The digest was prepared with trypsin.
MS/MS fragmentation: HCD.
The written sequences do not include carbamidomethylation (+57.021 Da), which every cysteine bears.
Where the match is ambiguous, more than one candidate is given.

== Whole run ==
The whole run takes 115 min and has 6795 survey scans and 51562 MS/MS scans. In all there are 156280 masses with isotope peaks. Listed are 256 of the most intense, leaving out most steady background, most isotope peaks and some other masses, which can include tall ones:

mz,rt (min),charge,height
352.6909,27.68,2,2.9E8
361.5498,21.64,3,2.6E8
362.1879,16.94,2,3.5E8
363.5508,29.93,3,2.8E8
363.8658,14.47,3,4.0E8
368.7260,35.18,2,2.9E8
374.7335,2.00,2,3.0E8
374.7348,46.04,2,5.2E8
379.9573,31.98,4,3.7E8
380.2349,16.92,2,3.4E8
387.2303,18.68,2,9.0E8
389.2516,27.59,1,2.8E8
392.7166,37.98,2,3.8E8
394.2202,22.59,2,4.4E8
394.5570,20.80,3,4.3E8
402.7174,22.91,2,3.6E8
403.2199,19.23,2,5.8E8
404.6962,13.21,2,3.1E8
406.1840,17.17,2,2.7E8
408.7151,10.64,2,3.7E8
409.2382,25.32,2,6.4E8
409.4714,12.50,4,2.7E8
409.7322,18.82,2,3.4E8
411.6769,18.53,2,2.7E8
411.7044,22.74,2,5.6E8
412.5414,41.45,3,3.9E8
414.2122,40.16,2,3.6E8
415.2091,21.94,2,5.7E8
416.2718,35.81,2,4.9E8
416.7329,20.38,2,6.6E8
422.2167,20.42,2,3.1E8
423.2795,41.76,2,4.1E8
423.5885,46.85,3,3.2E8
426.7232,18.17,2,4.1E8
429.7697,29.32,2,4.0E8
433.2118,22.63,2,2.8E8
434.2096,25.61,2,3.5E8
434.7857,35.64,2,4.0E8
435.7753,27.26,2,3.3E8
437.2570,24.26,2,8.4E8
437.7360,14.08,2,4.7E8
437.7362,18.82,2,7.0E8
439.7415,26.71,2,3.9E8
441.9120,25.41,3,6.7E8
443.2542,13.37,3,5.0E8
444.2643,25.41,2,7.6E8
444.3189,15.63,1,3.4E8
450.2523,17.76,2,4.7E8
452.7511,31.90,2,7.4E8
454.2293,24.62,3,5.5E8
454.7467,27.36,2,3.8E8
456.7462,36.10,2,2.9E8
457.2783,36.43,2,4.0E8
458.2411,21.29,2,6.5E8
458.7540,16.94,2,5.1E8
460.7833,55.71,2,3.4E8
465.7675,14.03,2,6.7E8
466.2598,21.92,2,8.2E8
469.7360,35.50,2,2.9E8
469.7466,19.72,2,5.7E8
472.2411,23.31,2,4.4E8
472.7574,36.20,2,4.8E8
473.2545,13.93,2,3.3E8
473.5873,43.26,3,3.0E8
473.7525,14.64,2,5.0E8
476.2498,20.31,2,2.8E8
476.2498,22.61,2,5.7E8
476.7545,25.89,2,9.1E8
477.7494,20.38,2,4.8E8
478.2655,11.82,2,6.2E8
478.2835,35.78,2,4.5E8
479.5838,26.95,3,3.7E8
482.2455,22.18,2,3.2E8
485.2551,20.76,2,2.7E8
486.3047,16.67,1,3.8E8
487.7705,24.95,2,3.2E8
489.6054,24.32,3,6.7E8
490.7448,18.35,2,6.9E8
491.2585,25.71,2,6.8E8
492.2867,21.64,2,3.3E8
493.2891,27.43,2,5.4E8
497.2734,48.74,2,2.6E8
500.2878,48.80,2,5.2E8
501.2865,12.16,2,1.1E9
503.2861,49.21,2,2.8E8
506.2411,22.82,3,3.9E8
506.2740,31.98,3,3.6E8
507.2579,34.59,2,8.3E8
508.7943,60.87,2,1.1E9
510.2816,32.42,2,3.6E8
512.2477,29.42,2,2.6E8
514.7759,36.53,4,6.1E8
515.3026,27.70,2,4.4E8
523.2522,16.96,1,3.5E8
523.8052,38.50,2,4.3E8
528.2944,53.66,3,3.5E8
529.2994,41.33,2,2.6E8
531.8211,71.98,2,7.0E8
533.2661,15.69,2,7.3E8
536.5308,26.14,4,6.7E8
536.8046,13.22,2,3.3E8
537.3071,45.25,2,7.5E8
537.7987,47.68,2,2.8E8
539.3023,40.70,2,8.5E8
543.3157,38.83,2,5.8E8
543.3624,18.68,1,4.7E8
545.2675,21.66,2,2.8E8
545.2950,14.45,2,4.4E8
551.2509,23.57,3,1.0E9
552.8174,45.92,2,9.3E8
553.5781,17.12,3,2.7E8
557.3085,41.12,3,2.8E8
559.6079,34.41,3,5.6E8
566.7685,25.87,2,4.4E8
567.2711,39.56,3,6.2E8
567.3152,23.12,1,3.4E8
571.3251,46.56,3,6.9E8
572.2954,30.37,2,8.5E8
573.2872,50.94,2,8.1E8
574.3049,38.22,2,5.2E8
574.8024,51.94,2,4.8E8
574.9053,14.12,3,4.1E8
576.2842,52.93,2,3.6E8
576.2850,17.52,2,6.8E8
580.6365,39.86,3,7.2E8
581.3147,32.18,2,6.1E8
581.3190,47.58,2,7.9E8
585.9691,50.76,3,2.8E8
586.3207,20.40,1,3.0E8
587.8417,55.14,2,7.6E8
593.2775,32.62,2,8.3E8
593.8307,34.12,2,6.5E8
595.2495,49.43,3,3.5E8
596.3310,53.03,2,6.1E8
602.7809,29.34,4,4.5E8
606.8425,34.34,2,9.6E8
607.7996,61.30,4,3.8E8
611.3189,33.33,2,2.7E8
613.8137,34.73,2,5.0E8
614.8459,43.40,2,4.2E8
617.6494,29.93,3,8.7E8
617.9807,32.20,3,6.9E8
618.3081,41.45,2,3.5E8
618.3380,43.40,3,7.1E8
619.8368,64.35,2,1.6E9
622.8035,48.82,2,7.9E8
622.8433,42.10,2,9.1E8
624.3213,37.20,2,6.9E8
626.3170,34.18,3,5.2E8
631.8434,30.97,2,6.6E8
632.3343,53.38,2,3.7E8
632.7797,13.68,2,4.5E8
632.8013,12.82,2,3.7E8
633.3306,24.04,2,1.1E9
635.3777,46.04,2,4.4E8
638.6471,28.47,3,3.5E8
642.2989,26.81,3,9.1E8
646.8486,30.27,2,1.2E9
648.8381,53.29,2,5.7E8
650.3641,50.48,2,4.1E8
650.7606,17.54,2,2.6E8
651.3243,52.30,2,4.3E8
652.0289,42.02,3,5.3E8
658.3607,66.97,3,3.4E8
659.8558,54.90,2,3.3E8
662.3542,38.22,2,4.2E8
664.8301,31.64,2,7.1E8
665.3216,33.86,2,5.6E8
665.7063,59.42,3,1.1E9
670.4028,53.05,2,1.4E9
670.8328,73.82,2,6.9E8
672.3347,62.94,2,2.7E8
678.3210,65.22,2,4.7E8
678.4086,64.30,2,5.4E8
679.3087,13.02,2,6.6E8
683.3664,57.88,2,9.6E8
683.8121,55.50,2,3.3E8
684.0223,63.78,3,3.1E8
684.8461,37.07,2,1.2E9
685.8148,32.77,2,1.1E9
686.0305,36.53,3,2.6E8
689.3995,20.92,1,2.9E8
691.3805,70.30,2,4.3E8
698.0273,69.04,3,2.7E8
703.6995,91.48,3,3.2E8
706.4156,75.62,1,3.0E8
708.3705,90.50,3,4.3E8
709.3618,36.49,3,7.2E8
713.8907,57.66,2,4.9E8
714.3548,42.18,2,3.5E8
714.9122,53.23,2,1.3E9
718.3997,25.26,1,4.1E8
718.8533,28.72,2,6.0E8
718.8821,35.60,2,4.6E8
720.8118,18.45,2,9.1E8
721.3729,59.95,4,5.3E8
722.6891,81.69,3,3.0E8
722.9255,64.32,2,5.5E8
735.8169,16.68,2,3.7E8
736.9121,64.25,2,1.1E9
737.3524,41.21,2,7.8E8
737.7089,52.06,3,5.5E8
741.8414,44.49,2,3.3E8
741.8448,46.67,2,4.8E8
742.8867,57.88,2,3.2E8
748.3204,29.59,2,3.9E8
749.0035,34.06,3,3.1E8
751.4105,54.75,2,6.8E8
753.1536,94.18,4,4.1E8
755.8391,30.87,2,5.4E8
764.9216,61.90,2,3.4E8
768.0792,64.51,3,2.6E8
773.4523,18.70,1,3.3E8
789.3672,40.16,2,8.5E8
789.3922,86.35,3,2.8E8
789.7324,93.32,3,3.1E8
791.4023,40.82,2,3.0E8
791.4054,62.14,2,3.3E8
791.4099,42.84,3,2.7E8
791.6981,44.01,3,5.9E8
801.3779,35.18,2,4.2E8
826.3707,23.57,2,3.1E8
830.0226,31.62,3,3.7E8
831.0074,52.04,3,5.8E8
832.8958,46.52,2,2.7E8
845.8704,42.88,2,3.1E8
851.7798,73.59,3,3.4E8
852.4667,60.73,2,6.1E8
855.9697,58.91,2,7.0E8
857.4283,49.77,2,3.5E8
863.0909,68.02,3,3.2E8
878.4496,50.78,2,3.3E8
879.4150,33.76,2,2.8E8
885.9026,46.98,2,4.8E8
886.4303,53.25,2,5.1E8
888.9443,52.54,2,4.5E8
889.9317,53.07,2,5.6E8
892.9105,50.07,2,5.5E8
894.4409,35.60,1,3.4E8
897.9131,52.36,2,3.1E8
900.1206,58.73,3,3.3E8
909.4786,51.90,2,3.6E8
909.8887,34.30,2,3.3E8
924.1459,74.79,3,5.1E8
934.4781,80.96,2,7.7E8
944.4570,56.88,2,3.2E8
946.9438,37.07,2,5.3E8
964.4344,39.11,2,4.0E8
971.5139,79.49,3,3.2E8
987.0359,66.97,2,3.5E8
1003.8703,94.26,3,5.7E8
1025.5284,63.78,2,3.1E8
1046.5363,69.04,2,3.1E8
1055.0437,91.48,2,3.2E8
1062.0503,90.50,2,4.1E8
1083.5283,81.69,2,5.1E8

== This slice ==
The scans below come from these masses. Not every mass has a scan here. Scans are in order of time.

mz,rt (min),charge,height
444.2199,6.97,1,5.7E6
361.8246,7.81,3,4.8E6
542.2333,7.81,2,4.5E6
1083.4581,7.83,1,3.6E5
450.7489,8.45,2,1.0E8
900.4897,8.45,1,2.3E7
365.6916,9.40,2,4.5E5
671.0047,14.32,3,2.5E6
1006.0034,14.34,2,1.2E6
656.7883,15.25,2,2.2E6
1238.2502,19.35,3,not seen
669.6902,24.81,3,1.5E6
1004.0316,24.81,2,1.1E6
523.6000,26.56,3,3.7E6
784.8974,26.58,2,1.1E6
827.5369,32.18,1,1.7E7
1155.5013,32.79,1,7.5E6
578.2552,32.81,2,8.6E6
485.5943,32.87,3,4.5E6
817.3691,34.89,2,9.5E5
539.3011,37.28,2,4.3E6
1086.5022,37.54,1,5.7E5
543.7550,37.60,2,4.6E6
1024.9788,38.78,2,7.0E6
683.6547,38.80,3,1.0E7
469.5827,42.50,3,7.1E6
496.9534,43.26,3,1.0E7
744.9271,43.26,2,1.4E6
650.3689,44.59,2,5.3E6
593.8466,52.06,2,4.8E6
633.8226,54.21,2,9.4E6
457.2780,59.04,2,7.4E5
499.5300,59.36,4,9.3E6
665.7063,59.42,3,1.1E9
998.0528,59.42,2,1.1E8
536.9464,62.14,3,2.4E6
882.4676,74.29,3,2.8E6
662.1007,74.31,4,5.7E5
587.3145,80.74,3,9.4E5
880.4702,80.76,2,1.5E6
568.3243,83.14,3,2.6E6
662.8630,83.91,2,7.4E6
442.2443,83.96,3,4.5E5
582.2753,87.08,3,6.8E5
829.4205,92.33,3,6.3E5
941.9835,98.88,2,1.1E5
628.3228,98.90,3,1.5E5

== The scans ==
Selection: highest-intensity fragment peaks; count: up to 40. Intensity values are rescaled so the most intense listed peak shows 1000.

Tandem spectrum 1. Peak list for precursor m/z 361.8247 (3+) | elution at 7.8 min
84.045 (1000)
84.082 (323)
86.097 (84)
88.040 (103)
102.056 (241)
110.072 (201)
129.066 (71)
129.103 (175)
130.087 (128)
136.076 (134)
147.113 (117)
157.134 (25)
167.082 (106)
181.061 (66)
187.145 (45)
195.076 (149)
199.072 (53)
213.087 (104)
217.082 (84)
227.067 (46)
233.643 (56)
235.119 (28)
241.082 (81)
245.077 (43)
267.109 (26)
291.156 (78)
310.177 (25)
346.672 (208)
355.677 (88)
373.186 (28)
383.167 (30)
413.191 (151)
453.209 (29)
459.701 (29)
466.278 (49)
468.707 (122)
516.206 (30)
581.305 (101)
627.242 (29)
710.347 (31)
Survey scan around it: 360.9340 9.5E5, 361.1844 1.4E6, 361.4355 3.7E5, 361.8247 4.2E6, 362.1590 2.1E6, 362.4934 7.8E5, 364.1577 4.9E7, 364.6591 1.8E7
Peak identities: y1 +K at 147.113, y2 +Y at 310.177, y3 +R at 466.278, y3²⁺ at 233.643, y4 +D at 581.305, y4²⁺ at 291.156, y5 +E at 710.347, y5²⁺ at 355.677, y6²⁺ +D at 413.191, y1-H2O at 129.103, y1-NH3 at 130.087, y5-H2O²⁺ at 346.672, y7-H2O²⁺ at 468.707, b2-H2O at 241.082, a1 at 102.056, int(DEDR) at 516.206, imm. E-H2O at 84.045, imm. K-NH3 at 84.082, imm. D at 88.040, imm. Y at 136.076
Best hit: EEDEDRYK
Posterior probability: 0.99

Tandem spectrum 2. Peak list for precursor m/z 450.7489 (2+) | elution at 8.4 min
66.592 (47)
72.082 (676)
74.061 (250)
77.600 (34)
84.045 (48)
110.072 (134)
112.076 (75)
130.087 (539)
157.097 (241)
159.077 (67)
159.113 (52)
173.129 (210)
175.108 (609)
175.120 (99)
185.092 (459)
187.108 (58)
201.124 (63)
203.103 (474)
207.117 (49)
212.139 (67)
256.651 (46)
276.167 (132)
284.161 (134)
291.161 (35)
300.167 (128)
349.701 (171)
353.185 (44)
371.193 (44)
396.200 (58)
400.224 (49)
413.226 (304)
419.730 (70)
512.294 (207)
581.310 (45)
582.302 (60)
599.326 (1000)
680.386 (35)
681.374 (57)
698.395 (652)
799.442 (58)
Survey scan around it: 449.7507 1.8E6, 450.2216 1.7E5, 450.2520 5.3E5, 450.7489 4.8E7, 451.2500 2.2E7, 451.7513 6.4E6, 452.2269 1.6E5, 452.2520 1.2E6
Peak identities: y1 +R at 175.120, y2 +T at 276.167, y3 +H at 413.226, y4 +V at 512.294, y4²⁺ at 256.651, y5 +S at 599.326, y5²⁺ at 300.167, y6 +V at 698.395, y6²⁺ at 349.701, y7 +T at 799.442, y7²⁺ at 400.224, b2 +TT at 203.103, y3-NH3 at 396.200, y5-H2O at 581.310, y5-NH3 at 582.302, y5-H2O²⁺ at 291.161, y6-H2O at 680.386, y6-NH3 at 681.374, b2-H2O at 185.092, b3-H2O at 284.161, b4-H2O at 371.193, a1 at 74.061, a2 at 175.108, int(VS-CO) at 159.113, int(TV-CO) at 173.129, int(VS) at 187.108, int(TV) at 201.124, imm. V at 72.082, imm. H at 110.072
Best hit: TTVSVHTR
Posterior probability: 0.99

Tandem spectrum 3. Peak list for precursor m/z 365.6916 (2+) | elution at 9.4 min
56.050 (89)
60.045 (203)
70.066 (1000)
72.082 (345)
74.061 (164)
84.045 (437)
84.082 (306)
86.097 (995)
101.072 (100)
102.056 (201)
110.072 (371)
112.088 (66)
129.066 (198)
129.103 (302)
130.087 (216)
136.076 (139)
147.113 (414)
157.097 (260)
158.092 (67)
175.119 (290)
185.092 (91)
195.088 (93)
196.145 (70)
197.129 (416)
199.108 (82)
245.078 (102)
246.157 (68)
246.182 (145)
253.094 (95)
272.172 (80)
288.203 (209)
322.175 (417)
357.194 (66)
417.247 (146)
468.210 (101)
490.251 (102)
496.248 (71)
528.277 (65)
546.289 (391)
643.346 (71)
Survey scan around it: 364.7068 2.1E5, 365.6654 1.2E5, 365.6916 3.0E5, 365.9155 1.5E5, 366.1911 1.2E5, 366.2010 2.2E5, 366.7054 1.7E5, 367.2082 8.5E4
Peak identities: y1 +K at 147.113, y5 at 546.289, y6 +P at 643.346, y6²⁺ at 322.175, b2 +SP at 185.092, y1-H2O at 129.103, y1-NH3 at 130.087, y5-H2O at 528.277, a1 at 60.045, a2 at 157.097, imm. P at 70.066, imm. Q-NH3 at 84.045, imm. K-NH3 at 84.082, imm. Q at 101.072
Best hit: SPQPSSK
Posterior probability: 0.30

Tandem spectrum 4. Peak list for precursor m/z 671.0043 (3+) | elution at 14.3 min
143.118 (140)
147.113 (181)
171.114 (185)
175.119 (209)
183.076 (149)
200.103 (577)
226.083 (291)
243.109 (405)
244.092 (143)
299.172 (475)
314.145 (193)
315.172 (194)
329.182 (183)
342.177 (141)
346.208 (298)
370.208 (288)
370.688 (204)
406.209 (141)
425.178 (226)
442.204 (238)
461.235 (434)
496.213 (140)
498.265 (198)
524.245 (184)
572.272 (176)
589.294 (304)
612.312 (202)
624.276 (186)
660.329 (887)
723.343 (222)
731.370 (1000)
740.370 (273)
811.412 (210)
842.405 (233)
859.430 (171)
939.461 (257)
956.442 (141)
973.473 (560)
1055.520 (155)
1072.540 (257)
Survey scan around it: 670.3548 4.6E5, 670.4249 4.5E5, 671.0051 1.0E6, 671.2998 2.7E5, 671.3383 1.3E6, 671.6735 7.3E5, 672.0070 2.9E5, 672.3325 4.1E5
Peak identities: y1 +K at 147.113, y3 +QA at 346.208, y4 +D at 461.235, y5 +Q at 589.294, y6 +A at 660.329, y7 +A at 731.370, y8 +Q at 859.430, y9 +N at 973.473, y10 +V at 1072.540, b2 +VA at 171.114, b3 +Q at 299.172, b4 +A at 370.208, b5 +Q at 498.265, b6 +N at 612.312, b7 +Q at 740.370, b8 +A at 811.412, b9 +Q at 939.461, y3-NH3 at 329.182, y5-NH3 at 572.272, y8-NH3 at 842.405, y9-NH3 at 956.442, y10-NH3 at 1055.520, b7-NH3 at 723.343, a2 at 143.118, int(AQ) at 200.103, int(QN) at 243.109, int(QD) at 244.092, int(AQN) at 314.145, int(QVN) at 342.177, int(QAQN) at 442.204
Best hit: VAQAQNQAQVNQAAQDQAK
Posterior probability: 0.99

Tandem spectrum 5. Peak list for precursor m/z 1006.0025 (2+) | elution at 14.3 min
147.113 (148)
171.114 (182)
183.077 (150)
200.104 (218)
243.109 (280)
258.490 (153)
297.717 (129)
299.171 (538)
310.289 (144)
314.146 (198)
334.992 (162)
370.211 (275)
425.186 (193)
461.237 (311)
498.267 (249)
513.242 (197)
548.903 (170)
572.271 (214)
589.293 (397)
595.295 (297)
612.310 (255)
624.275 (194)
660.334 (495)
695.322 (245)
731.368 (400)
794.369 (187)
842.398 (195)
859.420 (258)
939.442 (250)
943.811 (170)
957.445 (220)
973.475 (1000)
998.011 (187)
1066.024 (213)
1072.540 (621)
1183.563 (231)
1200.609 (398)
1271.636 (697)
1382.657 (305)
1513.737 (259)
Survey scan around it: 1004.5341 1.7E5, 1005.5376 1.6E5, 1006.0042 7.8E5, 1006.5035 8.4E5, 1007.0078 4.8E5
The same neutral mass as scan 4, at another charge and at about the same time. Recurring here: that scan's y1, y4, y5, y6, y7, y8, y9 and y10.
Peak identities: y1 +K at 147.113, y4 +DQA at 461.237, y5 +Q at 589.293, y6 +A at 660.334, y7 +A at 731.368, y8 +Q at 859.420, y9 +N at 973.475, y10 +V at 1072.540, y11 +Q at 1200.609, y12 +A at 1271.636, y14 +NQ at 1513.737, b2 +VA at 171.114, b3 +Q at 299.171, b4 +A at 370.211, b5 +Q at 498.267, b6 +N at 612.310, y5-NH3 at 572.271, y8-NH3 at 842.398, y11-NH3 at 1183.563, y13-NH3 at 1382.657, int(AQ) at 200.104, int(QN) at 243.109, int(AQN) at 314.146
Best hit: VAQAQNQAQVNQAAQDQAK
Posterior probability: 0.99

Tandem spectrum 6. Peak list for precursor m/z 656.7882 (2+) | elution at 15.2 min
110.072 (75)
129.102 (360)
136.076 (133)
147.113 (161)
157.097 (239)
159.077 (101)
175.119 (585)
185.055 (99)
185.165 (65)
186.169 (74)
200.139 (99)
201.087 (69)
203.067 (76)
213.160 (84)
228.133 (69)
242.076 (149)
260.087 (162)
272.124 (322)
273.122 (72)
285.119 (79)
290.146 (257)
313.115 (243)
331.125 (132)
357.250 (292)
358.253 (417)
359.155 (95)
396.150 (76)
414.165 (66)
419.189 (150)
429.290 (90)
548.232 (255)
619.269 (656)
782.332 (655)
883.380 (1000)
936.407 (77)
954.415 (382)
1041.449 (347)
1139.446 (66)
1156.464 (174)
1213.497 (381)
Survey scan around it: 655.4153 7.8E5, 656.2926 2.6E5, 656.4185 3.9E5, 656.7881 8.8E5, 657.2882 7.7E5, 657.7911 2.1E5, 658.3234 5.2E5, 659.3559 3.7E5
Peak identities: y1 +R at 175.119, y2 +D at 290.146, y3 +E at 419.189, y4 +E at 548.232, y5 +A at 619.269, y6 +Y at 782.332, y7 +T at 883.380, y8 +A at 954.415, y9 +S at 1041.449, y11 +GD at 1213.497, b2 +VG at 157.097, b3 +D at 272.124, b4 +S at 359.155, y2-NH3 at 273.122, y8-H2O at 936.407, y10-NH3 at 1139.446, a2 at 129.102, int(SA) at 159.077, int(DS-H2O) at 185.055, int(AE) at 201.087, int(DS) at 203.067, int(GDS-H2O) at 242.076, int(GDS) at 260.087, int(GDSA) at 331.125, imm. Y at 136.076
Best hit: VGDSATYAEEDR
Posterior probability: 0.99

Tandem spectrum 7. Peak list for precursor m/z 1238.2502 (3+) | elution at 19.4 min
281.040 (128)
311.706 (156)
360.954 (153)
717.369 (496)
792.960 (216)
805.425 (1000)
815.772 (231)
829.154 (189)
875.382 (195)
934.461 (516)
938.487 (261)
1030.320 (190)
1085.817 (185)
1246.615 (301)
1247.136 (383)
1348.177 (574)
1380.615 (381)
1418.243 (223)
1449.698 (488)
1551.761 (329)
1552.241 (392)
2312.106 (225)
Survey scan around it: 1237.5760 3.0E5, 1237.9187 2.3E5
Peak identities: nothing assigned
Best hit: none found

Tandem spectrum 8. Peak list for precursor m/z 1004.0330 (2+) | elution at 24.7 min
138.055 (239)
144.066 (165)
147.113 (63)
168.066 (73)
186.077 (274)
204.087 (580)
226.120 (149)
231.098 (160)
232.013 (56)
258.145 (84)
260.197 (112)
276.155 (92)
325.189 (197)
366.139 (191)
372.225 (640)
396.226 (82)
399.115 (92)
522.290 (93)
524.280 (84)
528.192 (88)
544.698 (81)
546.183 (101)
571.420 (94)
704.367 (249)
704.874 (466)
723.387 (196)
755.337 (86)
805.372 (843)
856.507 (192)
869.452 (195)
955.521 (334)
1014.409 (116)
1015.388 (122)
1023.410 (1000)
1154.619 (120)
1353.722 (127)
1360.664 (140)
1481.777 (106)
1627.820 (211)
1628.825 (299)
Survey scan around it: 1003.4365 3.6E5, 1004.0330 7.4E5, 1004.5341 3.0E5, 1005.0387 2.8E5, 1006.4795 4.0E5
Peak identities: y1 +K at 147.113, y3 +PQ at 372.225, y9 at 955.521, y11 +AQ at 1154.619, y13 +AQ at 1353.722, y14 +Q at 1481.777, b2 +TE at 231.098, y2-NH3 at 258.145
Best hit: TEVPVQAQAQPAQSTVPQK
Posterior probability: 0.90

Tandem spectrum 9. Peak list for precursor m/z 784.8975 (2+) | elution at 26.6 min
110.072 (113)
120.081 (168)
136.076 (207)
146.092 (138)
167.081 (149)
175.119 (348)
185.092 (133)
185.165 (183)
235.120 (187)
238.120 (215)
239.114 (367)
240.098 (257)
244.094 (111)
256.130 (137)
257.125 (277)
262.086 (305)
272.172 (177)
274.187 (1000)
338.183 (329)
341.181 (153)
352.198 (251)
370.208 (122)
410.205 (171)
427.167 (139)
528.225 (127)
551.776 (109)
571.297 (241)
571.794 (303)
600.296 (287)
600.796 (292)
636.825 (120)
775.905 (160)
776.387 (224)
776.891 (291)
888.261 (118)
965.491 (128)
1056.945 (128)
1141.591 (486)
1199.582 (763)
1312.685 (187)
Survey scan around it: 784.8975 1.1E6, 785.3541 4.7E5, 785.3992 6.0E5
Peak identities: y1 +R at 175.119, y2 +V at 274.187, y10 at 1199.582, y10²⁺ at 600.296, b2 +QQ at 257.125, b3 +I at 370.208, y7-NH3²⁺ at 410.205, b2-H2O at 239.114, b2-NH3 at 240.098, b3-H2O at 352.198, p-NH3²⁺ at 776.387, int(PH) at 235.120, imm. H at 110.072, imm. Y at 136.076, y10²⁺ iso1 at 600.796, p-NH3²⁺ iso1 at 776.891
Best hit: QQIPHEYQGVDVR
Posterior probability: 0.90

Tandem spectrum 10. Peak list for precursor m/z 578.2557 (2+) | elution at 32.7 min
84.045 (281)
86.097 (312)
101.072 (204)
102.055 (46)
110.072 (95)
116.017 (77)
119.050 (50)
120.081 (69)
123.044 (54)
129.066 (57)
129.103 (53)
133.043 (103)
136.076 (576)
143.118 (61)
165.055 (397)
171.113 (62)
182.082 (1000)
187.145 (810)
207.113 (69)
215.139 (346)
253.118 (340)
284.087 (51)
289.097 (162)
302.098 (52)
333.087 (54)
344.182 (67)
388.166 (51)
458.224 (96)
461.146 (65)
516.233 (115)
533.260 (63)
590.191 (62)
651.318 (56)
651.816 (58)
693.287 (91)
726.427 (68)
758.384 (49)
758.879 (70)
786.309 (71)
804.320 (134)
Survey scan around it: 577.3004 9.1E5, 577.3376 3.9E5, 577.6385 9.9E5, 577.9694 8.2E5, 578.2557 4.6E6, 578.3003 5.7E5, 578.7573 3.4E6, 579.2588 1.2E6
Peak identities: y1 +Y at 182.082, y2 +A at 253.118, b2 +TL at 215.139, b3 +E at 344.182, b5 +GD at 516.233, b7 +CQ at 804.320, b7-H2O at 786.309, a2 at 187.145, int(VA-CO) at 143.118, int(VA) at 171.113, int(EGD-H2O) at 284.087, int(CQ) at 289.097, int(EGD) at 302.098, int(GDC) at 333.087, int(CQV) at 388.166, int(GDCQ) at 461.146, imm. E-H2O at 84.045, imm. L/I at 86.097, imm. Q at 101.072, imm. E at 102.055, imm. C(cam) at 133.043, imm. Y at 136.076
Best hit: TLEGDCQVAY
Posterior probability: 0.99

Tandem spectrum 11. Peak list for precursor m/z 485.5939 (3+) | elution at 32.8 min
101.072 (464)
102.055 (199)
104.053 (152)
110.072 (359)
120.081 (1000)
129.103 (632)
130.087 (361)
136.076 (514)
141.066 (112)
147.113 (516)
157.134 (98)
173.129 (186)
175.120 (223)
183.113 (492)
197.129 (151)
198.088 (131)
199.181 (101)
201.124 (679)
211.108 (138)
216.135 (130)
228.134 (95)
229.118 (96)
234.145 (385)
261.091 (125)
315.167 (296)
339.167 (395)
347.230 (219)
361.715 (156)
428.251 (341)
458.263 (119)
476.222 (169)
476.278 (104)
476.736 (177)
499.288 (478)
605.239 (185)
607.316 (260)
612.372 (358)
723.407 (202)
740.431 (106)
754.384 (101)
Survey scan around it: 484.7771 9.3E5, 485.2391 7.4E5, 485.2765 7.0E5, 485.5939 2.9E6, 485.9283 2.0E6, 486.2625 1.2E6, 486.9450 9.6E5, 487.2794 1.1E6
Peak identities: nothing assigned
Best hit: unknown

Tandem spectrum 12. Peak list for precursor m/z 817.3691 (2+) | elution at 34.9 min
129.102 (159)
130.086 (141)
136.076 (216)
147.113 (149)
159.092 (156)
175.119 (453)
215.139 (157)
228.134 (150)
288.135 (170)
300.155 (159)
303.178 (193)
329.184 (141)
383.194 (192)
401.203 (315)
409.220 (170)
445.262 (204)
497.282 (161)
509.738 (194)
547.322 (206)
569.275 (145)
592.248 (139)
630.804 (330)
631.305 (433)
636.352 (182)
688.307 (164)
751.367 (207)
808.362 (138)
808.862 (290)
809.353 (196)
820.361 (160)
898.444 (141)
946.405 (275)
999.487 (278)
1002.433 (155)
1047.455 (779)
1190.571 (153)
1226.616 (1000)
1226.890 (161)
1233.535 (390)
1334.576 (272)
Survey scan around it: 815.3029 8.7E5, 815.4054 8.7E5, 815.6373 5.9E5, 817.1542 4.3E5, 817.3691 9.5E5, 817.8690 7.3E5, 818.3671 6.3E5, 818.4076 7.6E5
Peak identities: y1 +R at 175.119, y2 +Q at 303.178, y4 +CE at 592.248, y7 +QPE at 946.405, y8 +T at 1047.455, y9 +W at 1233.535, y10 +T at 1334.576, b3 +ADI at 300.155, b4 +T at 401.203, b4-H2O at 383.194, b5-H2O at 569.275, p-H2O²⁺ at 808.362, p-NH3²⁺ at 808.862, int(IT) at 215.139, int(TW) at 288.135, imm. W at 159.092
Best hit: ADITWTQPECEQR
Posterior probability: 0.99

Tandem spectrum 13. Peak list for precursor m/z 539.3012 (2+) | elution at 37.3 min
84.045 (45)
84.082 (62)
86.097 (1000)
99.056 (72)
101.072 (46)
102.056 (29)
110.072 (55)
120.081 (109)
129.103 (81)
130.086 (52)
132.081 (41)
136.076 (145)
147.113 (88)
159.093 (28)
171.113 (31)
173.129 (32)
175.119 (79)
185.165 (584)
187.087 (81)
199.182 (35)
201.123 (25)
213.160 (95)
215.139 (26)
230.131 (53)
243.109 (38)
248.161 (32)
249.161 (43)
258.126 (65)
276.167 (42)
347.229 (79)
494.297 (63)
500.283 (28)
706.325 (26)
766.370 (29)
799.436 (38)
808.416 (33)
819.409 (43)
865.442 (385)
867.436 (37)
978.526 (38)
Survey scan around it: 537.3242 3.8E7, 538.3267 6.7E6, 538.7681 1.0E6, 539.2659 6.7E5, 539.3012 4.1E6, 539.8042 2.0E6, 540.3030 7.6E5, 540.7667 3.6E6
Peak identities: y1 +R at 175.119, y6 at 766.370, y7 +V at 865.442, y8 +I at 978.526, b2 +VI at 213.160, a2 at 185.165, int(VT-CO) at 173.129, int(VT) at 201.123, imm. E-H2O at 84.045, imm. L/I at 86.097, imm. E at 102.056, imm. F at 120.081
Best hit: VIVTDEFVR
Posterior probability: 0.90

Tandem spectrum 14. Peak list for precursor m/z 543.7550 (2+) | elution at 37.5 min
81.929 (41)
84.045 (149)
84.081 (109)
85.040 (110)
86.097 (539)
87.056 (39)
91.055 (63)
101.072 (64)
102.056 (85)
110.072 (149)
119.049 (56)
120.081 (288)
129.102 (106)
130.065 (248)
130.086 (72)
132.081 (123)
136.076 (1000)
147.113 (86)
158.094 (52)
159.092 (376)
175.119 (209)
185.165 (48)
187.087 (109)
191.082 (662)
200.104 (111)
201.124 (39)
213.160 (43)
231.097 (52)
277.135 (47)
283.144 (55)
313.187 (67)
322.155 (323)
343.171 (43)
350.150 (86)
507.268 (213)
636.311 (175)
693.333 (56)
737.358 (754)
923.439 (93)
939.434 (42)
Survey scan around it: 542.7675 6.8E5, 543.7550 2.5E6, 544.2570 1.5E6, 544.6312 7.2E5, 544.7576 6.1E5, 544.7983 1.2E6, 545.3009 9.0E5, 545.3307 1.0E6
Peak identities: y1 +R at 175.119, y4 +FNA at 507.268, y5 +E at 636.311, y6 +T at 737.358, y7 +W at 923.439, b2 +YW at 350.150, y1-NH3 at 158.094, y3-NH3 at 343.171, a2 at 322.155, int(TE) at 231.097, imm. E-H2O at 84.045, imm. N at 87.056, imm. E at 102.056, imm. F at 120.081, imm. Y at 136.076, imm. W at 159.092
Best hit: YWTEFNAR
Posterior probability: 0.99

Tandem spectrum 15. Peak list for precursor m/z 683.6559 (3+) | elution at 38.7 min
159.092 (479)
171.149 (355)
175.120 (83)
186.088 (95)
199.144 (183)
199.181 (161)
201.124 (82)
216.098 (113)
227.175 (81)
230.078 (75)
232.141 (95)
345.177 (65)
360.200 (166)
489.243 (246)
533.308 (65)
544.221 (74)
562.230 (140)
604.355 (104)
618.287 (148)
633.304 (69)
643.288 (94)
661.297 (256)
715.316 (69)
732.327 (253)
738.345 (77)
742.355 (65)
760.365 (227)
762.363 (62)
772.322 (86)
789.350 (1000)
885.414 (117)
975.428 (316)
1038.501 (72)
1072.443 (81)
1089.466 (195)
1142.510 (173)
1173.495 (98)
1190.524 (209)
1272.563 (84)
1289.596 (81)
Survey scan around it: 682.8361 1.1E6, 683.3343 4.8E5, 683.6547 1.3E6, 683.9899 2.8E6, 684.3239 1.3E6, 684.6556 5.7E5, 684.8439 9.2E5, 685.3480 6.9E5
Peak identities: y1 +R at 175.120, y2 +G at 232.141, y3 +Q at 360.200, y4 +E at 489.243, y5 +E at 618.287, y6 +N at 732.327, y7 +G at 789.350, y8 +W at 975.428, y9 +N at 1089.466, y10 +T at 1190.524, y11 +V at 1289.596, b2 +VV at 199.144, b7 at 661.297, b8 +V at 760.365, y7-NH3 at 772.322, y9-NH3 at 1072.443, y10-NH3 at 1173.495, y11-NH3 at 1272.563, b7-H2O at 643.288, b8-H2O at 742.355, a2 at 171.149, a7 at 633.304, int(QG) at 186.088, int(VT) at 201.124, int(TN) at 216.098, int(SSAV) at 345.177, imm. W at 159.092
Best hit: VVGCSSAVVTNWGNEEQGR
Posterior probability: 0.99

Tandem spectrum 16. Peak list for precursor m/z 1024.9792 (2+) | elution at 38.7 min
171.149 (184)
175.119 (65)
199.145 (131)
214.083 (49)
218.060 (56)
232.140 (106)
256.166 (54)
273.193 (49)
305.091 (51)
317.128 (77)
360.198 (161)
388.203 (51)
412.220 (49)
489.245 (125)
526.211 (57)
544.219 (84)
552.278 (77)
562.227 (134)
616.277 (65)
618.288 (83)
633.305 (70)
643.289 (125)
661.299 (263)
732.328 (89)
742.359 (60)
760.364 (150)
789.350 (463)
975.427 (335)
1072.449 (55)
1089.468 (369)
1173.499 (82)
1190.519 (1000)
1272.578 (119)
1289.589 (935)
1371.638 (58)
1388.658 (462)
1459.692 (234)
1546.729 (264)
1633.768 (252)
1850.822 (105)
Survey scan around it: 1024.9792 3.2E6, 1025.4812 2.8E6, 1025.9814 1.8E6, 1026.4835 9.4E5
Same neutral mass as scan 15, in a different charge state and at about the same time. The peaks in common include that scan's y4, y5, y6, y7, y8, y9, y10 and y11.
Peak identities: y1 +R at 175.119, y2 +G at 232.140, y3 +Q at 360.198, y4 +E at 489.245, y5 +E at 618.288, y6 +N at 732.328, y7 +G at 789.350, y8 +W at 975.427, y9 +N at 1089.468, y10 +T at 1190.519, y11 +V at 1289.589, y12 +V at 1388.658, y13 +A at 1459.692, y14 +S at 1546.729, y15 +S at 1633.768, y17 +GC at 1850.822, b2 +VV at 199.145, b3 +G at 256.166, b7 at 661.299, b8 +V at 760.364, y9-NH3 at 1072.449, y10-NH3 at 1173.499, y11-NH3 at 1272.578, y12-NH3 at 1371.638, b7-H2O at 643.289, b8-H2O at 742.359, a2 at 171.149, a7 at 633.305, int(GC) at 218.060, int(GCS) at 305.091, int(VGC) at 317.128
Best hit: VVGCSSAVVTNWGNEEQGR
Posterior probability: 0.99

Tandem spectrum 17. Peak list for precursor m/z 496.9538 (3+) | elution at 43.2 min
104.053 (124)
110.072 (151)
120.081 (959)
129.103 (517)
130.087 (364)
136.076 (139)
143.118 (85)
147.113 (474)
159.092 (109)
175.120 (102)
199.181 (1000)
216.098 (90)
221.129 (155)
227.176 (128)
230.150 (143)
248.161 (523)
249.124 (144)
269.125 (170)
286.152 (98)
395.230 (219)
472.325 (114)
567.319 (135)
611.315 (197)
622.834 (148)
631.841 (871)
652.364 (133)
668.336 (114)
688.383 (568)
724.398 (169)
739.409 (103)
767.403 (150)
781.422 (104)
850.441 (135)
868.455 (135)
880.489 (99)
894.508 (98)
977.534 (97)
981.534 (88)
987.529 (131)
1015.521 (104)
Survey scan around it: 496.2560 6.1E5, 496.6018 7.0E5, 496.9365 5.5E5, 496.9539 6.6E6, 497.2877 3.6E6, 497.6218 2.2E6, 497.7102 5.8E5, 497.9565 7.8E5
Peak identities: y1 +K at 147.113, y2 +T at 248.161, y3 +F at 395.230, y6 +GVT at 652.364, y9 +PDL at 977.534, y10²⁺ +R at 567.319, y11²⁺ +E at 631.841, y12²⁺ +I at 688.383, b2 +LI at 227.176, b6 at 724.398, b8 +LG at 894.508, y1-H2O at 129.103, y1-NH3 at 130.087, y2-H2O at 230.150, y11-H2O²⁺ at 622.834, a2 at 199.181, int(TF-CO) at 221.129, int(TF) at 249.124, int(ER) at 286.152, imm. F at 120.081
Best hit: LIERPDLGVTFTK
Posterior probability: 0.99

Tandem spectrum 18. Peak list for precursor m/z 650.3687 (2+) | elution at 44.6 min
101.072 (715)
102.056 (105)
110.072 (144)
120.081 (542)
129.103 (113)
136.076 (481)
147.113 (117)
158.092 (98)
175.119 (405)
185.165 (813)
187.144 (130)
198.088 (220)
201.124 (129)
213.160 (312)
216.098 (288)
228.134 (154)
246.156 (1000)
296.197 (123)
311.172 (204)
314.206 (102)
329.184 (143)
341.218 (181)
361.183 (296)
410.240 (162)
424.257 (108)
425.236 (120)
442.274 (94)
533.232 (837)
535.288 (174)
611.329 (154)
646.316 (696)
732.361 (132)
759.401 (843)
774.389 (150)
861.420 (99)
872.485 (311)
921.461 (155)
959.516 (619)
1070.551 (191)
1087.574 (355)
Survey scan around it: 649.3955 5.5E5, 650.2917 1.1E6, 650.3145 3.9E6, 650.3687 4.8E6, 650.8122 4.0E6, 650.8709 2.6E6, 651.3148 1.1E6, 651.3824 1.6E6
Peak identities: y1 +R at 175.119, y2 +A at 246.156, y3 +D at 361.183, y5 +GD at 533.232, y6 +I at 646.316, y7 +L at 759.401, y8 +L at 872.485, y9 +S at 959.516, y10 +Q at 1087.574, b2 +LV at 213.160, b3 +Q at 341.218, y1-NH3 at 158.092, y10-NH3 at 1070.551, y10-H2O²⁺ at 535.288, b4-H2O at 410.240, a2 at 185.165, int(QS-H2O) at 198.088, int(SL) at 201.124, int(QS) at 216.098, int(VQ) at 228.134, int(SLL-H2O) at 296.197, int(QSL-H2O) at 311.172, int(SLL) at 314.206, int(QSL) at 329.184, imm. Q at 101.072
Best hit: LVQSLLIGDDAR
Posterior probability: 0.99

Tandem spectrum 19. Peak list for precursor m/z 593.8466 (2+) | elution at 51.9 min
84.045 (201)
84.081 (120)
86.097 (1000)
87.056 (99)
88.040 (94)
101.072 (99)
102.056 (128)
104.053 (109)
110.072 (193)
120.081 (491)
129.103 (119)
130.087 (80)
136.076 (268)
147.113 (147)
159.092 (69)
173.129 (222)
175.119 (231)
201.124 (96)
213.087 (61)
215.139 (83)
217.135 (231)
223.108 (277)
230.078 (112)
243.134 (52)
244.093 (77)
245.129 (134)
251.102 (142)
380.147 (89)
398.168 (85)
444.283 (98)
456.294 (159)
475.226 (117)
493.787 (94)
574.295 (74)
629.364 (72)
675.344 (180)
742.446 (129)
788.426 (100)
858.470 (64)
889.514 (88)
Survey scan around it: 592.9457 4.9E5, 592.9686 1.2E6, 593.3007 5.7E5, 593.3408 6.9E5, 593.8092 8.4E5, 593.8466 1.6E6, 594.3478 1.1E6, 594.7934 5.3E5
Peak identities: y1 +K at 147.113, y4 +PTV at 444.283, y6 +NA at 629.364, y7 +L at 742.446, y8 +F at 889.514, y9²⁺ +P at 493.787, b2 +SL at 201.124, y1-H2O at 129.103, y1-NH3 at 130.087, a2 at 173.129, int(PF-CO) at 217.135, int(PF) at 245.129, imm. K-NH3 at 84.081, imm. L/I at 86.097, imm. N at 87.056, imm. F at 120.081
Best hit: SLPFLNAPTVK
Posterior probability: 0.99
Apparently also in the isolation window: SYELPDGQVITVGNER (3+), giving y1 at 175.119, b2 at 251.102, b3 at 380.147, y4 at 475.226, y5 at 574.295, y6 at 675.344, y7 at 788.426

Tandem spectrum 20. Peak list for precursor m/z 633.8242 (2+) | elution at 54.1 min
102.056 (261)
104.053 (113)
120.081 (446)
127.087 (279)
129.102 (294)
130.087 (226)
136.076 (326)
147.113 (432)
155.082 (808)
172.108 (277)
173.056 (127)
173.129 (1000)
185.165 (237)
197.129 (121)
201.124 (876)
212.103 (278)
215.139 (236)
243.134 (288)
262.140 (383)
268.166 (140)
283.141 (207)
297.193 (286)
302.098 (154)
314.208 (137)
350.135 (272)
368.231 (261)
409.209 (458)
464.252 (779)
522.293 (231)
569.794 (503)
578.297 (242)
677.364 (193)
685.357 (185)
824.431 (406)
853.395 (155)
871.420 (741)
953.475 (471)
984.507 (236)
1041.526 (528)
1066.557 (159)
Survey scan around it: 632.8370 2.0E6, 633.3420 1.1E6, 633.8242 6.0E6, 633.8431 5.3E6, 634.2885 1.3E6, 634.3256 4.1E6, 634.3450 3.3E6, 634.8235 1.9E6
Peak identities: y1 +K at 147.113, y2 +D at 262.140, y3 +F at 409.209, y4 +L at 522.293, y5 +Y at 685.357, y7 +GE at 871.420, y8 +L at 984.507, y9 +G at 1041.526, y10²⁺ +P at 569.794, b4 at 283.141, y1-H2O at 129.102, y1-NH3 at 130.087, int(GPG) at 212.103, int(PGL) at 268.166, int(GEY) at 350.135, imm. E at 102.056, imm. F at 120.081, imm. Y at 136.076
Best hit: AGPGLGEYLFDK
Posterior probability: 0.99
Apparently also in the isolation window: SLIEFVNPGYK (2+), giving b2 at 201.124, b3 at 314.208, y4 at 464.252, y5 at 578.297, y6 at 677.364, y7 at 824.431, y8 at 953.475, y9 at 1066.557

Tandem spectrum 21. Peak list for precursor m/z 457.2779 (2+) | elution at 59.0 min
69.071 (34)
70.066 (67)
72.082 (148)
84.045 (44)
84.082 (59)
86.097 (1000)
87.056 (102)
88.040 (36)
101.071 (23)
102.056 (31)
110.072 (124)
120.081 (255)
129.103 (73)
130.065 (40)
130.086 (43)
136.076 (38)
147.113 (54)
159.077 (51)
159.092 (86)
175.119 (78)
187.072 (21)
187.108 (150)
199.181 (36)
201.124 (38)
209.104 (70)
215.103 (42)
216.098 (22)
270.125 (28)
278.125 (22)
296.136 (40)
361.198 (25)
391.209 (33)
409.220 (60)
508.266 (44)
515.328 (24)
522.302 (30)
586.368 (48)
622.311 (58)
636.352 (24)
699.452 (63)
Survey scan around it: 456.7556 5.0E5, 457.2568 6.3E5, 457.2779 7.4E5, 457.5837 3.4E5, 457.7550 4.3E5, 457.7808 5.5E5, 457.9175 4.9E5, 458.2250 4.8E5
Peak identities: y1 +R at 175.119, y4 +NLL at 515.328, y5 +A at 586.368, y6 +L at 699.452, b2 +DV at 215.103, a1 at 88.040, a2 at 187.108, imm. V at 72.082, imm. L/I at 86.097, imm. N at 87.056
Best hit: DVLANLLR
Posterior probability: 0.65

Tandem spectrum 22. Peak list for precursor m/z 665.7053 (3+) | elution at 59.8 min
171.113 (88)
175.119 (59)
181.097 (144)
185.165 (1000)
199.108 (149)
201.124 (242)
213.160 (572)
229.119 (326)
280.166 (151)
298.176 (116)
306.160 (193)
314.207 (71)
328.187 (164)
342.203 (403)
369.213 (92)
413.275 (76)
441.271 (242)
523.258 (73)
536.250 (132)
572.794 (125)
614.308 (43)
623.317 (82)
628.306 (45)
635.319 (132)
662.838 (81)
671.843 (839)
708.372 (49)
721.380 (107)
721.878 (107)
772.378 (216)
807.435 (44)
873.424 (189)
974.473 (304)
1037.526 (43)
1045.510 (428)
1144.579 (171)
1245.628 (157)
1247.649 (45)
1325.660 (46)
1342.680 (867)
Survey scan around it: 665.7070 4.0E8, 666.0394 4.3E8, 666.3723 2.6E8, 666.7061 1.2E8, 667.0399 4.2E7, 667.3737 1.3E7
Peak identities: y1 +R at 175.119, y2 +M at 306.160, y4 +TE at 536.250, y5 +V at 635.319, y6 +H at 772.378, y7 +T at 873.424, y8 +T at 974.473, y9 +A at 1045.510, y9²⁺ at 523.258, y10 +V at 1144.579, y10²⁺ at 572.794, y11 +T at 1245.628, y11²⁺ at 623.317, y12 +P at 1342.680, y12²⁺ at 671.843, y13²⁺ +V at 721.380, b2 +LV at 213.160, b4 +LD at 441.271, y11-H2O²⁺ at 614.308, y12-NH3 at 1325.660, y12-H2O²⁺ at 662.838, a2 at 185.165, a4 at 413.275, int(VA) at 171.113, int(PT-H2O) at 181.097, int(PT) at 199.108, int(TV) at 201.124, int(LD) at 229.119, int(VPT-H2O) at 280.166, int(VPT) at 298.176, int(VLD) at 328.187, int(LDI) at 342.203, int(PTVA) at 369.213, y13²⁺ iso1 at 721.878
Best hit: LVLDIVPTVATTHVTEMR
Posterior probability: 0.99

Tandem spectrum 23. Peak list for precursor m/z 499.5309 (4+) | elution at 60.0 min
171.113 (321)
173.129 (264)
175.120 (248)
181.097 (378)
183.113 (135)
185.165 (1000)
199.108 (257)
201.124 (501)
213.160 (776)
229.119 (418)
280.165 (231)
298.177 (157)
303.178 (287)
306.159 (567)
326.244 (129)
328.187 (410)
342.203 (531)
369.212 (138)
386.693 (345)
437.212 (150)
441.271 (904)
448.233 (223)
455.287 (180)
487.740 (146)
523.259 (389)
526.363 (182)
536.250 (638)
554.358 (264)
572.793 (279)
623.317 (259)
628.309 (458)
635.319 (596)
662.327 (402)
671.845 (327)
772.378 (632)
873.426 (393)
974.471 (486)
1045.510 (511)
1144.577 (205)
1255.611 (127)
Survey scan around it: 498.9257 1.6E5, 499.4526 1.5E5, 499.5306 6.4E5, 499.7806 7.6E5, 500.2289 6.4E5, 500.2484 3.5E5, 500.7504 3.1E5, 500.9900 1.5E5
The same neutral mass as scan 22, at another charge and at about the same time. The peaks in common include that scan's y7, y8, y9, y9²⁺, y10, y10²⁺, y11²⁺ and y12²⁺.
Peak identities: y1 +R at 175.120, y2 +M at 306.159, y4 +TE at 536.250, y5 +V at 635.319, y6 +H at 772.378, y6²⁺ at 386.693, y7 +T at 873.426, y7²⁺ at 437.212, y8 +T at 974.471, y8²⁺ at 487.740, y9 +A at 1045.510, y9²⁺ at 523.259, y10 +V at 1144.577, y10²⁺ at 572.793, y11²⁺ +T at 623.317, y12²⁺ +P at 671.845, y12³⁺ at 448.233, b2 +LV at 213.160, b3 +L at 326.244, b4 +D at 441.271, b5 +I at 554.358, a2 at 185.165, a5 at 526.363, int(VA) at 171.113, int(TV-CO) at 173.129, int(PT-H2O) at 181.097, int(TV-H2O) at 183.113, int(PT) at 199.108, int(TV) at 201.124, int(LD) at 229.119, int(VPT-H2O) at 280.165, int(VPT) at 298.177, int(VLD) at 328.187, int(LDI) at 342.203, int(PTVA) at 369.212
Best hit: LVLDIVPTVATTHVTEMR
Posterior probability: 0.99

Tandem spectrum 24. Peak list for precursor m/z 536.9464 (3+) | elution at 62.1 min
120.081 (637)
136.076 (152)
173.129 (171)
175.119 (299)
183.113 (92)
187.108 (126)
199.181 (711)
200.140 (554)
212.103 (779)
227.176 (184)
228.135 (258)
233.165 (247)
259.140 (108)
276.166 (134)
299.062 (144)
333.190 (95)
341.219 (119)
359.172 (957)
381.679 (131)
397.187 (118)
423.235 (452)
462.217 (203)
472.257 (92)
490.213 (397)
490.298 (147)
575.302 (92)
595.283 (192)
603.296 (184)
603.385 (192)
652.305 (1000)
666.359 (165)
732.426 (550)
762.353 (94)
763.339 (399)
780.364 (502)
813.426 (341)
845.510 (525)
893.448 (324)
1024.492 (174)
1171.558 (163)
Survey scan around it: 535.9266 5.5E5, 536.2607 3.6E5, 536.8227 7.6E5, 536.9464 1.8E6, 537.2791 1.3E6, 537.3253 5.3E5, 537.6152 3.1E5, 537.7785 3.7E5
Peak identities: y1 +R at 175.119, y2 +T at 276.166, y3 +F at 423.235, y5 +GD at 595.283, y6 +G at 652.305, y7 +Q at 780.364, y8 +I at 893.448, y9 +M at 1024.492, y10 +F at 1171.558, b2 +II at 227.176, y2-NH3 at 259.140, y7-H2O at 762.353, y7-NH3 at 763.339, y7-H2O²⁺ at 381.679, a2 at 199.181, int(PN) at 212.103, int(PNF) at 359.172, int(IPNF) at 472.257, int(PNFM) at 490.213, int(PNFMI) at 603.296, imm. F at 120.081
Best hit: IIPNFMIQGGDFTR
Posterior probability: 0.99
Apparently also in the isolation window: NLIEILTTR (2+), giving b2 at 228.135, b3 at 341.219, y4 at 490.298, y5 at 603.385, y6 at 732.426, y7 at 845.510

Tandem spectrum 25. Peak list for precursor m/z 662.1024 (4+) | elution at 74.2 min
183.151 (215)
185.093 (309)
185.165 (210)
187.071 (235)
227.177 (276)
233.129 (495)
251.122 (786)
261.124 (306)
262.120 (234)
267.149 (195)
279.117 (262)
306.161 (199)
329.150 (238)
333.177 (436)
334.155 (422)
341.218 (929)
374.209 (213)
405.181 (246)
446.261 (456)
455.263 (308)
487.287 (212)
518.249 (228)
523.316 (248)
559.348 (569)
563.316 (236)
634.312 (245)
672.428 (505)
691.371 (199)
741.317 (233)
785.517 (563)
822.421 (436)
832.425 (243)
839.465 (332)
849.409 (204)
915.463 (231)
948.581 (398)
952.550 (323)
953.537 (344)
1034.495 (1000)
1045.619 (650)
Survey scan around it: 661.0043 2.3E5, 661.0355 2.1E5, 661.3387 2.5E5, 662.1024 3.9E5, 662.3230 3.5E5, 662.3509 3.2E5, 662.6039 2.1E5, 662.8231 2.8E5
Peak identities: y3 +GEK at 333.177, y4 +I at 446.261, y5 +L at 559.348, y6 +L at 672.428, y7 +L at 785.517, y8 +Y at 948.581, y9 +P at 1045.619, y9²⁺ at 523.316, b2 +MF at 279.117, b16²⁺ at 849.409, a2 at 251.122, int(PYL) at 374.209
Best hit: MFNSSPIAHVENATTPYLLLIGEK
Posterior probability: 0.90

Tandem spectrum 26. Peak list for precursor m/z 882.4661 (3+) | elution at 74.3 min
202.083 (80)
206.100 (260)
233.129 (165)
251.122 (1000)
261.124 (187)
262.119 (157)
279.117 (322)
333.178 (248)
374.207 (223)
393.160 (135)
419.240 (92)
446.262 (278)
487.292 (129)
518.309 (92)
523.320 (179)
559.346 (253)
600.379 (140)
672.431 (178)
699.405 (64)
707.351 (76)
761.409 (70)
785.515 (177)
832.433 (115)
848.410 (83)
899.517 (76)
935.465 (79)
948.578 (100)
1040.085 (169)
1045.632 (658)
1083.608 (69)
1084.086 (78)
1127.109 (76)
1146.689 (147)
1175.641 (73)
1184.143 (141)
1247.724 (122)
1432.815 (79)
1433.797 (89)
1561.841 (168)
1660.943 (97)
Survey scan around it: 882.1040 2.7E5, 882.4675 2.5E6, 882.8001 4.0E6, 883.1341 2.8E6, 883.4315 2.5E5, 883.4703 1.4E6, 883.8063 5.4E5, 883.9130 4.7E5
Same neutral mass as scan 25, at another charge and at about the same time. Recurring here: that scan's y3, y4, y5, y6, y7, y8, y9 and y9²⁺.
Peak identities: y3 +GEK at 333.178, y4 +I at 446.262, y5 +L at 559.346, y6 +L at 672.431, y7 +L at 785.515, y8 +Y at 948.578, y9 +P at 1045.632, y9²⁺ at 523.320, y10 +T at 1146.689, y11 +T at 1247.724, y13 +NA at 1432.815, y14 +E at 1561.841, y19²⁺ at 1040.085, y20²⁺ +S at 1083.608, y21²⁺ +S at 1127.109, y22²⁺ +N at 1184.143, b2 +MF at 279.117, b3 +N at 393.160, b8 at 848.410, a2 at 251.122, int(NS) at 202.083, int(PY-CO) at 233.129, int(PY) at 261.124, int(FN) at 262.119, int(PYL) at 374.207, int(PIAH) at 419.240, int(PYLL) at 487.292, int(PIAHV) at 518.309, int(PYLLL) at 600.379
Best hit: MFNSSPIAHVENATTPYLLLIGEK
Posterior probability: 0.99

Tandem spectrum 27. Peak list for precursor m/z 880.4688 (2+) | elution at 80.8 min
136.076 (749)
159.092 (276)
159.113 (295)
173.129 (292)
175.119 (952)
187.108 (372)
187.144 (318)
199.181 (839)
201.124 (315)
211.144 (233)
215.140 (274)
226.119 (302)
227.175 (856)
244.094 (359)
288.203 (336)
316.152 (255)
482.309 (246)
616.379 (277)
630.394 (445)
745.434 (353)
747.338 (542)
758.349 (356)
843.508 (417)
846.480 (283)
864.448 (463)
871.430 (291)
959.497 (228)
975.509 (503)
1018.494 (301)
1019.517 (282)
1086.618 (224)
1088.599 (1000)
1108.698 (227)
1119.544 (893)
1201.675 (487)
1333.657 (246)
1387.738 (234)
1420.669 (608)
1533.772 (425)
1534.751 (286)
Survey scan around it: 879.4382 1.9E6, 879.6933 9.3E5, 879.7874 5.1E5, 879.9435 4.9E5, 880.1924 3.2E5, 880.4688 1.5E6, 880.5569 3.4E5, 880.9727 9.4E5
Peak identities: y1 +R at 175.119, y2 +L at 288.203, y6 at 630.394, y7 +D at 745.434, y8 +T at 846.480, y9 +E at 975.509, y10 +L at 1088.599, y11 +I at 1201.675, y12 +W at 1387.738, b2 +SV at 187.108, a2 at 159.113, imm. W at 159.092
Best hit: SVADWILETDGTALLR
Posterior probability: 0.99

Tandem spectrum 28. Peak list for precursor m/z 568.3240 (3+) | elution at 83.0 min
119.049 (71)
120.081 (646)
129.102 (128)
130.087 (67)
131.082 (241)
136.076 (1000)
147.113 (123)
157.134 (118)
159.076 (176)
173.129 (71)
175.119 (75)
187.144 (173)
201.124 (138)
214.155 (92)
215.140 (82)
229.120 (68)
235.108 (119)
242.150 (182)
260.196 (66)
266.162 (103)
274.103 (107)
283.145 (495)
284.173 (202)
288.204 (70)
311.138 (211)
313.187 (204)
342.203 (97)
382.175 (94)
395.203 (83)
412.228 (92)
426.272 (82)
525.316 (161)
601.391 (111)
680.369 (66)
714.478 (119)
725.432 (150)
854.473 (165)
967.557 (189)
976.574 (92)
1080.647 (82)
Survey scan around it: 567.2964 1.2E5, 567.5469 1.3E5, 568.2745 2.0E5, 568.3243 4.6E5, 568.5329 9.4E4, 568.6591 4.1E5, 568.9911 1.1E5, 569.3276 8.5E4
Peak identities: y1 +K at 147.113, y2 +H at 284.173, y3 +Q at 412.228, y4 +I at 525.316, y6 +TV at 725.432, y7 +E at 854.473, y8 +L at 967.557, y9 +I at 1080.647, b2 +YF at 311.138, b3 +A at 382.175, y1-H2O at 129.102, y1-NH3 at 130.087, y2-H2O at 266.162, y3-NH3 at 395.203, a2 at 283.145, int(TV-CO) at 173.129, int(TV) at 201.124, int(LQ-CO) at 214.155, int(LQ) at 242.150, int(ALQ) at 313.187, int(ALQI) at 426.272, imm. F at 120.081, imm. Y at 136.076
Best hit: YFALQILETVIQHK
Posterior probability: 0.99
Apparently also in the isolation window: SADFLLDLLK (2+), giving b2 at 159.076, y2 at 260.196, b3 at 274.103, y5 at 601.391, y6 at 714.478, y8 at 976.574

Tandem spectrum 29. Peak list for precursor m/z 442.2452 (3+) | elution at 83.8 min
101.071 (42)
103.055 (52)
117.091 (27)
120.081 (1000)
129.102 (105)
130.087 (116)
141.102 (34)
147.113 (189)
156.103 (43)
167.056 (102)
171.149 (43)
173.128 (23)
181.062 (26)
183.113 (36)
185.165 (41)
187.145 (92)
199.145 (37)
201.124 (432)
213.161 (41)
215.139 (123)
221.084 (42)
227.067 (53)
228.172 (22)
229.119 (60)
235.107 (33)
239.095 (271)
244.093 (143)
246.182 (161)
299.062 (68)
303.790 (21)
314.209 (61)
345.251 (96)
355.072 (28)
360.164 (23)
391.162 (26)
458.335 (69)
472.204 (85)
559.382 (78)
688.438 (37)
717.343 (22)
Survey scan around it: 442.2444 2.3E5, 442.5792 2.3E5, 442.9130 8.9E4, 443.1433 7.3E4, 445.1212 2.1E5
Peak identities: y1 +K at 147.113, y2 +V at 246.182, y3 +V at 345.251, y3²⁺ at 173.128, y4 +L at 458.335, y5 +T at 559.382, b2 +DI at 229.119, b4 +QD at 472.204, y1-H2O at 129.102, y1-NH3 at 130.087, y2-H2O at 228.172, y6-H2O at 688.438, a2 at 201.124, int(VV-CO) at 171.149, int(LV-CO) at 185.165, int(TL-CO) at 187.145, int(VV) at 199.145, int(LV) at 213.161, int(TL) at 215.139, int(QD) at 244.093, int(TLV) at 314.209, int(QDF) at 391.162, imm. Q at 101.071, imm. F at 120.081
Best hit: DIQDFFTLVVK
Posterior probability: 0.99

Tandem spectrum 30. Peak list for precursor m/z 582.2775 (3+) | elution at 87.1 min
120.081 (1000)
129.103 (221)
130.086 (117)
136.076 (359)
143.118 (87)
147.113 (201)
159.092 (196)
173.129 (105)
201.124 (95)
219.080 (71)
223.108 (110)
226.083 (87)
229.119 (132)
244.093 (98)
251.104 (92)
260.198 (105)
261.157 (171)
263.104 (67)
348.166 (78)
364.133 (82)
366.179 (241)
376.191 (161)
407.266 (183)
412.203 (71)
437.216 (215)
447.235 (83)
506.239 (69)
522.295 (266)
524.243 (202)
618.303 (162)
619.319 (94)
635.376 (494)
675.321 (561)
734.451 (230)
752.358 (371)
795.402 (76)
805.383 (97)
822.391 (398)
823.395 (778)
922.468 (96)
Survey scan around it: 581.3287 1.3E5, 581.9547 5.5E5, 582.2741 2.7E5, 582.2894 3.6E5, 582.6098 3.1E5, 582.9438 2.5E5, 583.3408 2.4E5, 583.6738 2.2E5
Peak identities: y1 +K at 147.113, y2 +L at 260.198, y3 +F at 407.266, y4 +D at 522.295, y5 +I at 635.376, y6 +V at 734.451, b2 +YS at 251.104, y1-H2O at 129.103, y1-NH3 at 130.086, b3-H2O at 364.133, a2 at 223.108, int(IDF) at 376.191, imm. F at 120.081, imm. Y at 136.076
Best hit: YSMADAENEVIDFLK
Posterior probability: 0.99
Apparently also in the isolation window: DLHASLDAVFGGNWNK (3+), giving b2 at 229.119, y2 at 261.157, b3 at 366.179, b4 at 437.216, y3 at 447.235, y5 at 618.303, y6 at 675.321, b7 at 752.358, y7 at 822.391, b8 at 823.395, b9 at 922.468

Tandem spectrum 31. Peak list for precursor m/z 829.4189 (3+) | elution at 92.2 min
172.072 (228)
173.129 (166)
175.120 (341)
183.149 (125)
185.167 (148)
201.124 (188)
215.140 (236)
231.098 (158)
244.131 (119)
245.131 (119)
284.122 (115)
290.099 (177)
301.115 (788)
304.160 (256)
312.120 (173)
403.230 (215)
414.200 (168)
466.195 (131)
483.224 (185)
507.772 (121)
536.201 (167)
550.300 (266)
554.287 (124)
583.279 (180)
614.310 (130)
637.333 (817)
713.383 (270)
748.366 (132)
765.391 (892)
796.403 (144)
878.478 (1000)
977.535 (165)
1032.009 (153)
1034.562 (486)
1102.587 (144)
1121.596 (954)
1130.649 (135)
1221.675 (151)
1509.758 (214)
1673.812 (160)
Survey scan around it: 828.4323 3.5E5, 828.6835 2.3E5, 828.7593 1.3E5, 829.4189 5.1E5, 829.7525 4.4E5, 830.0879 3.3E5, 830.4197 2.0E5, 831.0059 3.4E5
Peak identities: y1 +R at 175.120, y2 +E at 304.160, y3 +V at 403.230, y4 +F at 550.300, y5 +S at 637.333, y6 +Q at 765.391, y7 +I at 878.478, y8 +V at 977.535, y9 +G at 1034.562, y10 +S at 1121.596, y14 at 1509.758, b2 +NG at 172.072, b3 +E at 301.115, b4 +I at 414.200, b6 +SL at 614.310, b7 +V at 713.383, y6-NH3 at 748.366, b5-H2O at 483.224, int(IS-CO) at 173.129, int(IS) at 201.124, int(VSG) at 244.131, int(SSD) at 290.099
Best hit: NGEISLVTYSSDVSGVIQSFVER
Posterior probability: 0.99

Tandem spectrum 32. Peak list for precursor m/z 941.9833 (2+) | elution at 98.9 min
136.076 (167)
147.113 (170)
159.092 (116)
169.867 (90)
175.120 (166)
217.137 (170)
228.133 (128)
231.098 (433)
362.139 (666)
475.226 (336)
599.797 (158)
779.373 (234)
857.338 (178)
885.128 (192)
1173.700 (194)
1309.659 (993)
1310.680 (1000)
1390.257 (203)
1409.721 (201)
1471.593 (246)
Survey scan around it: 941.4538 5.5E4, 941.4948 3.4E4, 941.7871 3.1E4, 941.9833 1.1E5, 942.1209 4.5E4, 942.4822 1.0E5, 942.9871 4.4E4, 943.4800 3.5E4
Peak identities: y1 +R at 175.120, y10 at 1309.659, b2 +TE at 231.098, b3 +M at 362.139, b4 +I at 475.226
Best hit: TEMIVPQFLEMFIER
Posterior probability: 0.90

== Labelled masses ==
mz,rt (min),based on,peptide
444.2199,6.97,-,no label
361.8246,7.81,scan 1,EEDEDRYK
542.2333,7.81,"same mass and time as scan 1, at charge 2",EEDEDRYK
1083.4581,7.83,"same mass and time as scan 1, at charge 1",EEDEDRYK
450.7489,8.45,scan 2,TTVSVHTR
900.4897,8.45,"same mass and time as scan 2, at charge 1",TTVSVHTR
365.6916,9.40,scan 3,SPQPSSK (only a guess)
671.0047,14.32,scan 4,VAQAQNQAQVNQAAQDQAK
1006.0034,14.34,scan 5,VAQAQNQAQVNQAAQDQAK
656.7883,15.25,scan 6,VGDSATYAEEDR
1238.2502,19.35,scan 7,no label
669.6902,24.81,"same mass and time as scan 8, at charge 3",TEVPVQAQAQPAQSTVPQK
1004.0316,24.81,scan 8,TEVPVQAQAQPAQSTVPQK
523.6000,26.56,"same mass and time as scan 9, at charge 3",QQIPHEYQGVDVR
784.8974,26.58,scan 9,QQIPHEYQGVDVR
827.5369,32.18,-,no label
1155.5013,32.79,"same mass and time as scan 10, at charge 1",TLEGDCQVAY
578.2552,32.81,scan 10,TLEGDCQVAY
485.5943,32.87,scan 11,no label
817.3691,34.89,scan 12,ADITWTQPECEQR
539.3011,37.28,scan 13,VIVTDEFVR
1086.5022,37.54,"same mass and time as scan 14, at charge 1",YWTEFNAR
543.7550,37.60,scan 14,YWTEFNAR
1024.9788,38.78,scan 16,VVGCSSAVVTNWGNEEQGR
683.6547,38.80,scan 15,VVGCSSAVVTNWGNEEQGR
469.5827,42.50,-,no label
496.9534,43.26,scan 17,LIERPDLGVTFTK
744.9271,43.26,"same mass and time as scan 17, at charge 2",LIERPDLGVTFTK
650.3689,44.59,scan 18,LVQSLLIGDDAR
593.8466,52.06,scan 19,SLPFLNAPTVK
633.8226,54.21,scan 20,AGPGLGEYLFDK
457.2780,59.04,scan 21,DVLANLLR (uncertain)
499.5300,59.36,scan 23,LVLDIVPTVATTHVTEMR
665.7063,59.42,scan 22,LVLDIVPTVATTHVTEMR
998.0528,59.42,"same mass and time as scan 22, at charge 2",LVLDIVPTVATTHVTEMR
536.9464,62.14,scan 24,IIPNFMIQGGDFTR
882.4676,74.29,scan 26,MFNSSPIAHVENATTPYLLLIGEK
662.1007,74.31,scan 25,MFNSSPIAHVENATTPYLLLIGEK
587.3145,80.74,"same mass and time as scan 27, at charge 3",SVADWILETDGTALLR
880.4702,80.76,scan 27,SVADWILETDGTALLR
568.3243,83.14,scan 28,YFALQILETVIQHK
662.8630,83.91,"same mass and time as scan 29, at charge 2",DIQDFFTLVVK
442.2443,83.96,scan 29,DIQDFFTLVVK
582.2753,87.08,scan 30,YSMADAENEVIDFLK
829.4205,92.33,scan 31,NGEISLVTYSSDVSGVIQSFVER
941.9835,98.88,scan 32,TEMIVPQFLEMFIER
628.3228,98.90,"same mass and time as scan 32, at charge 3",TEMIVPQFLEMFIER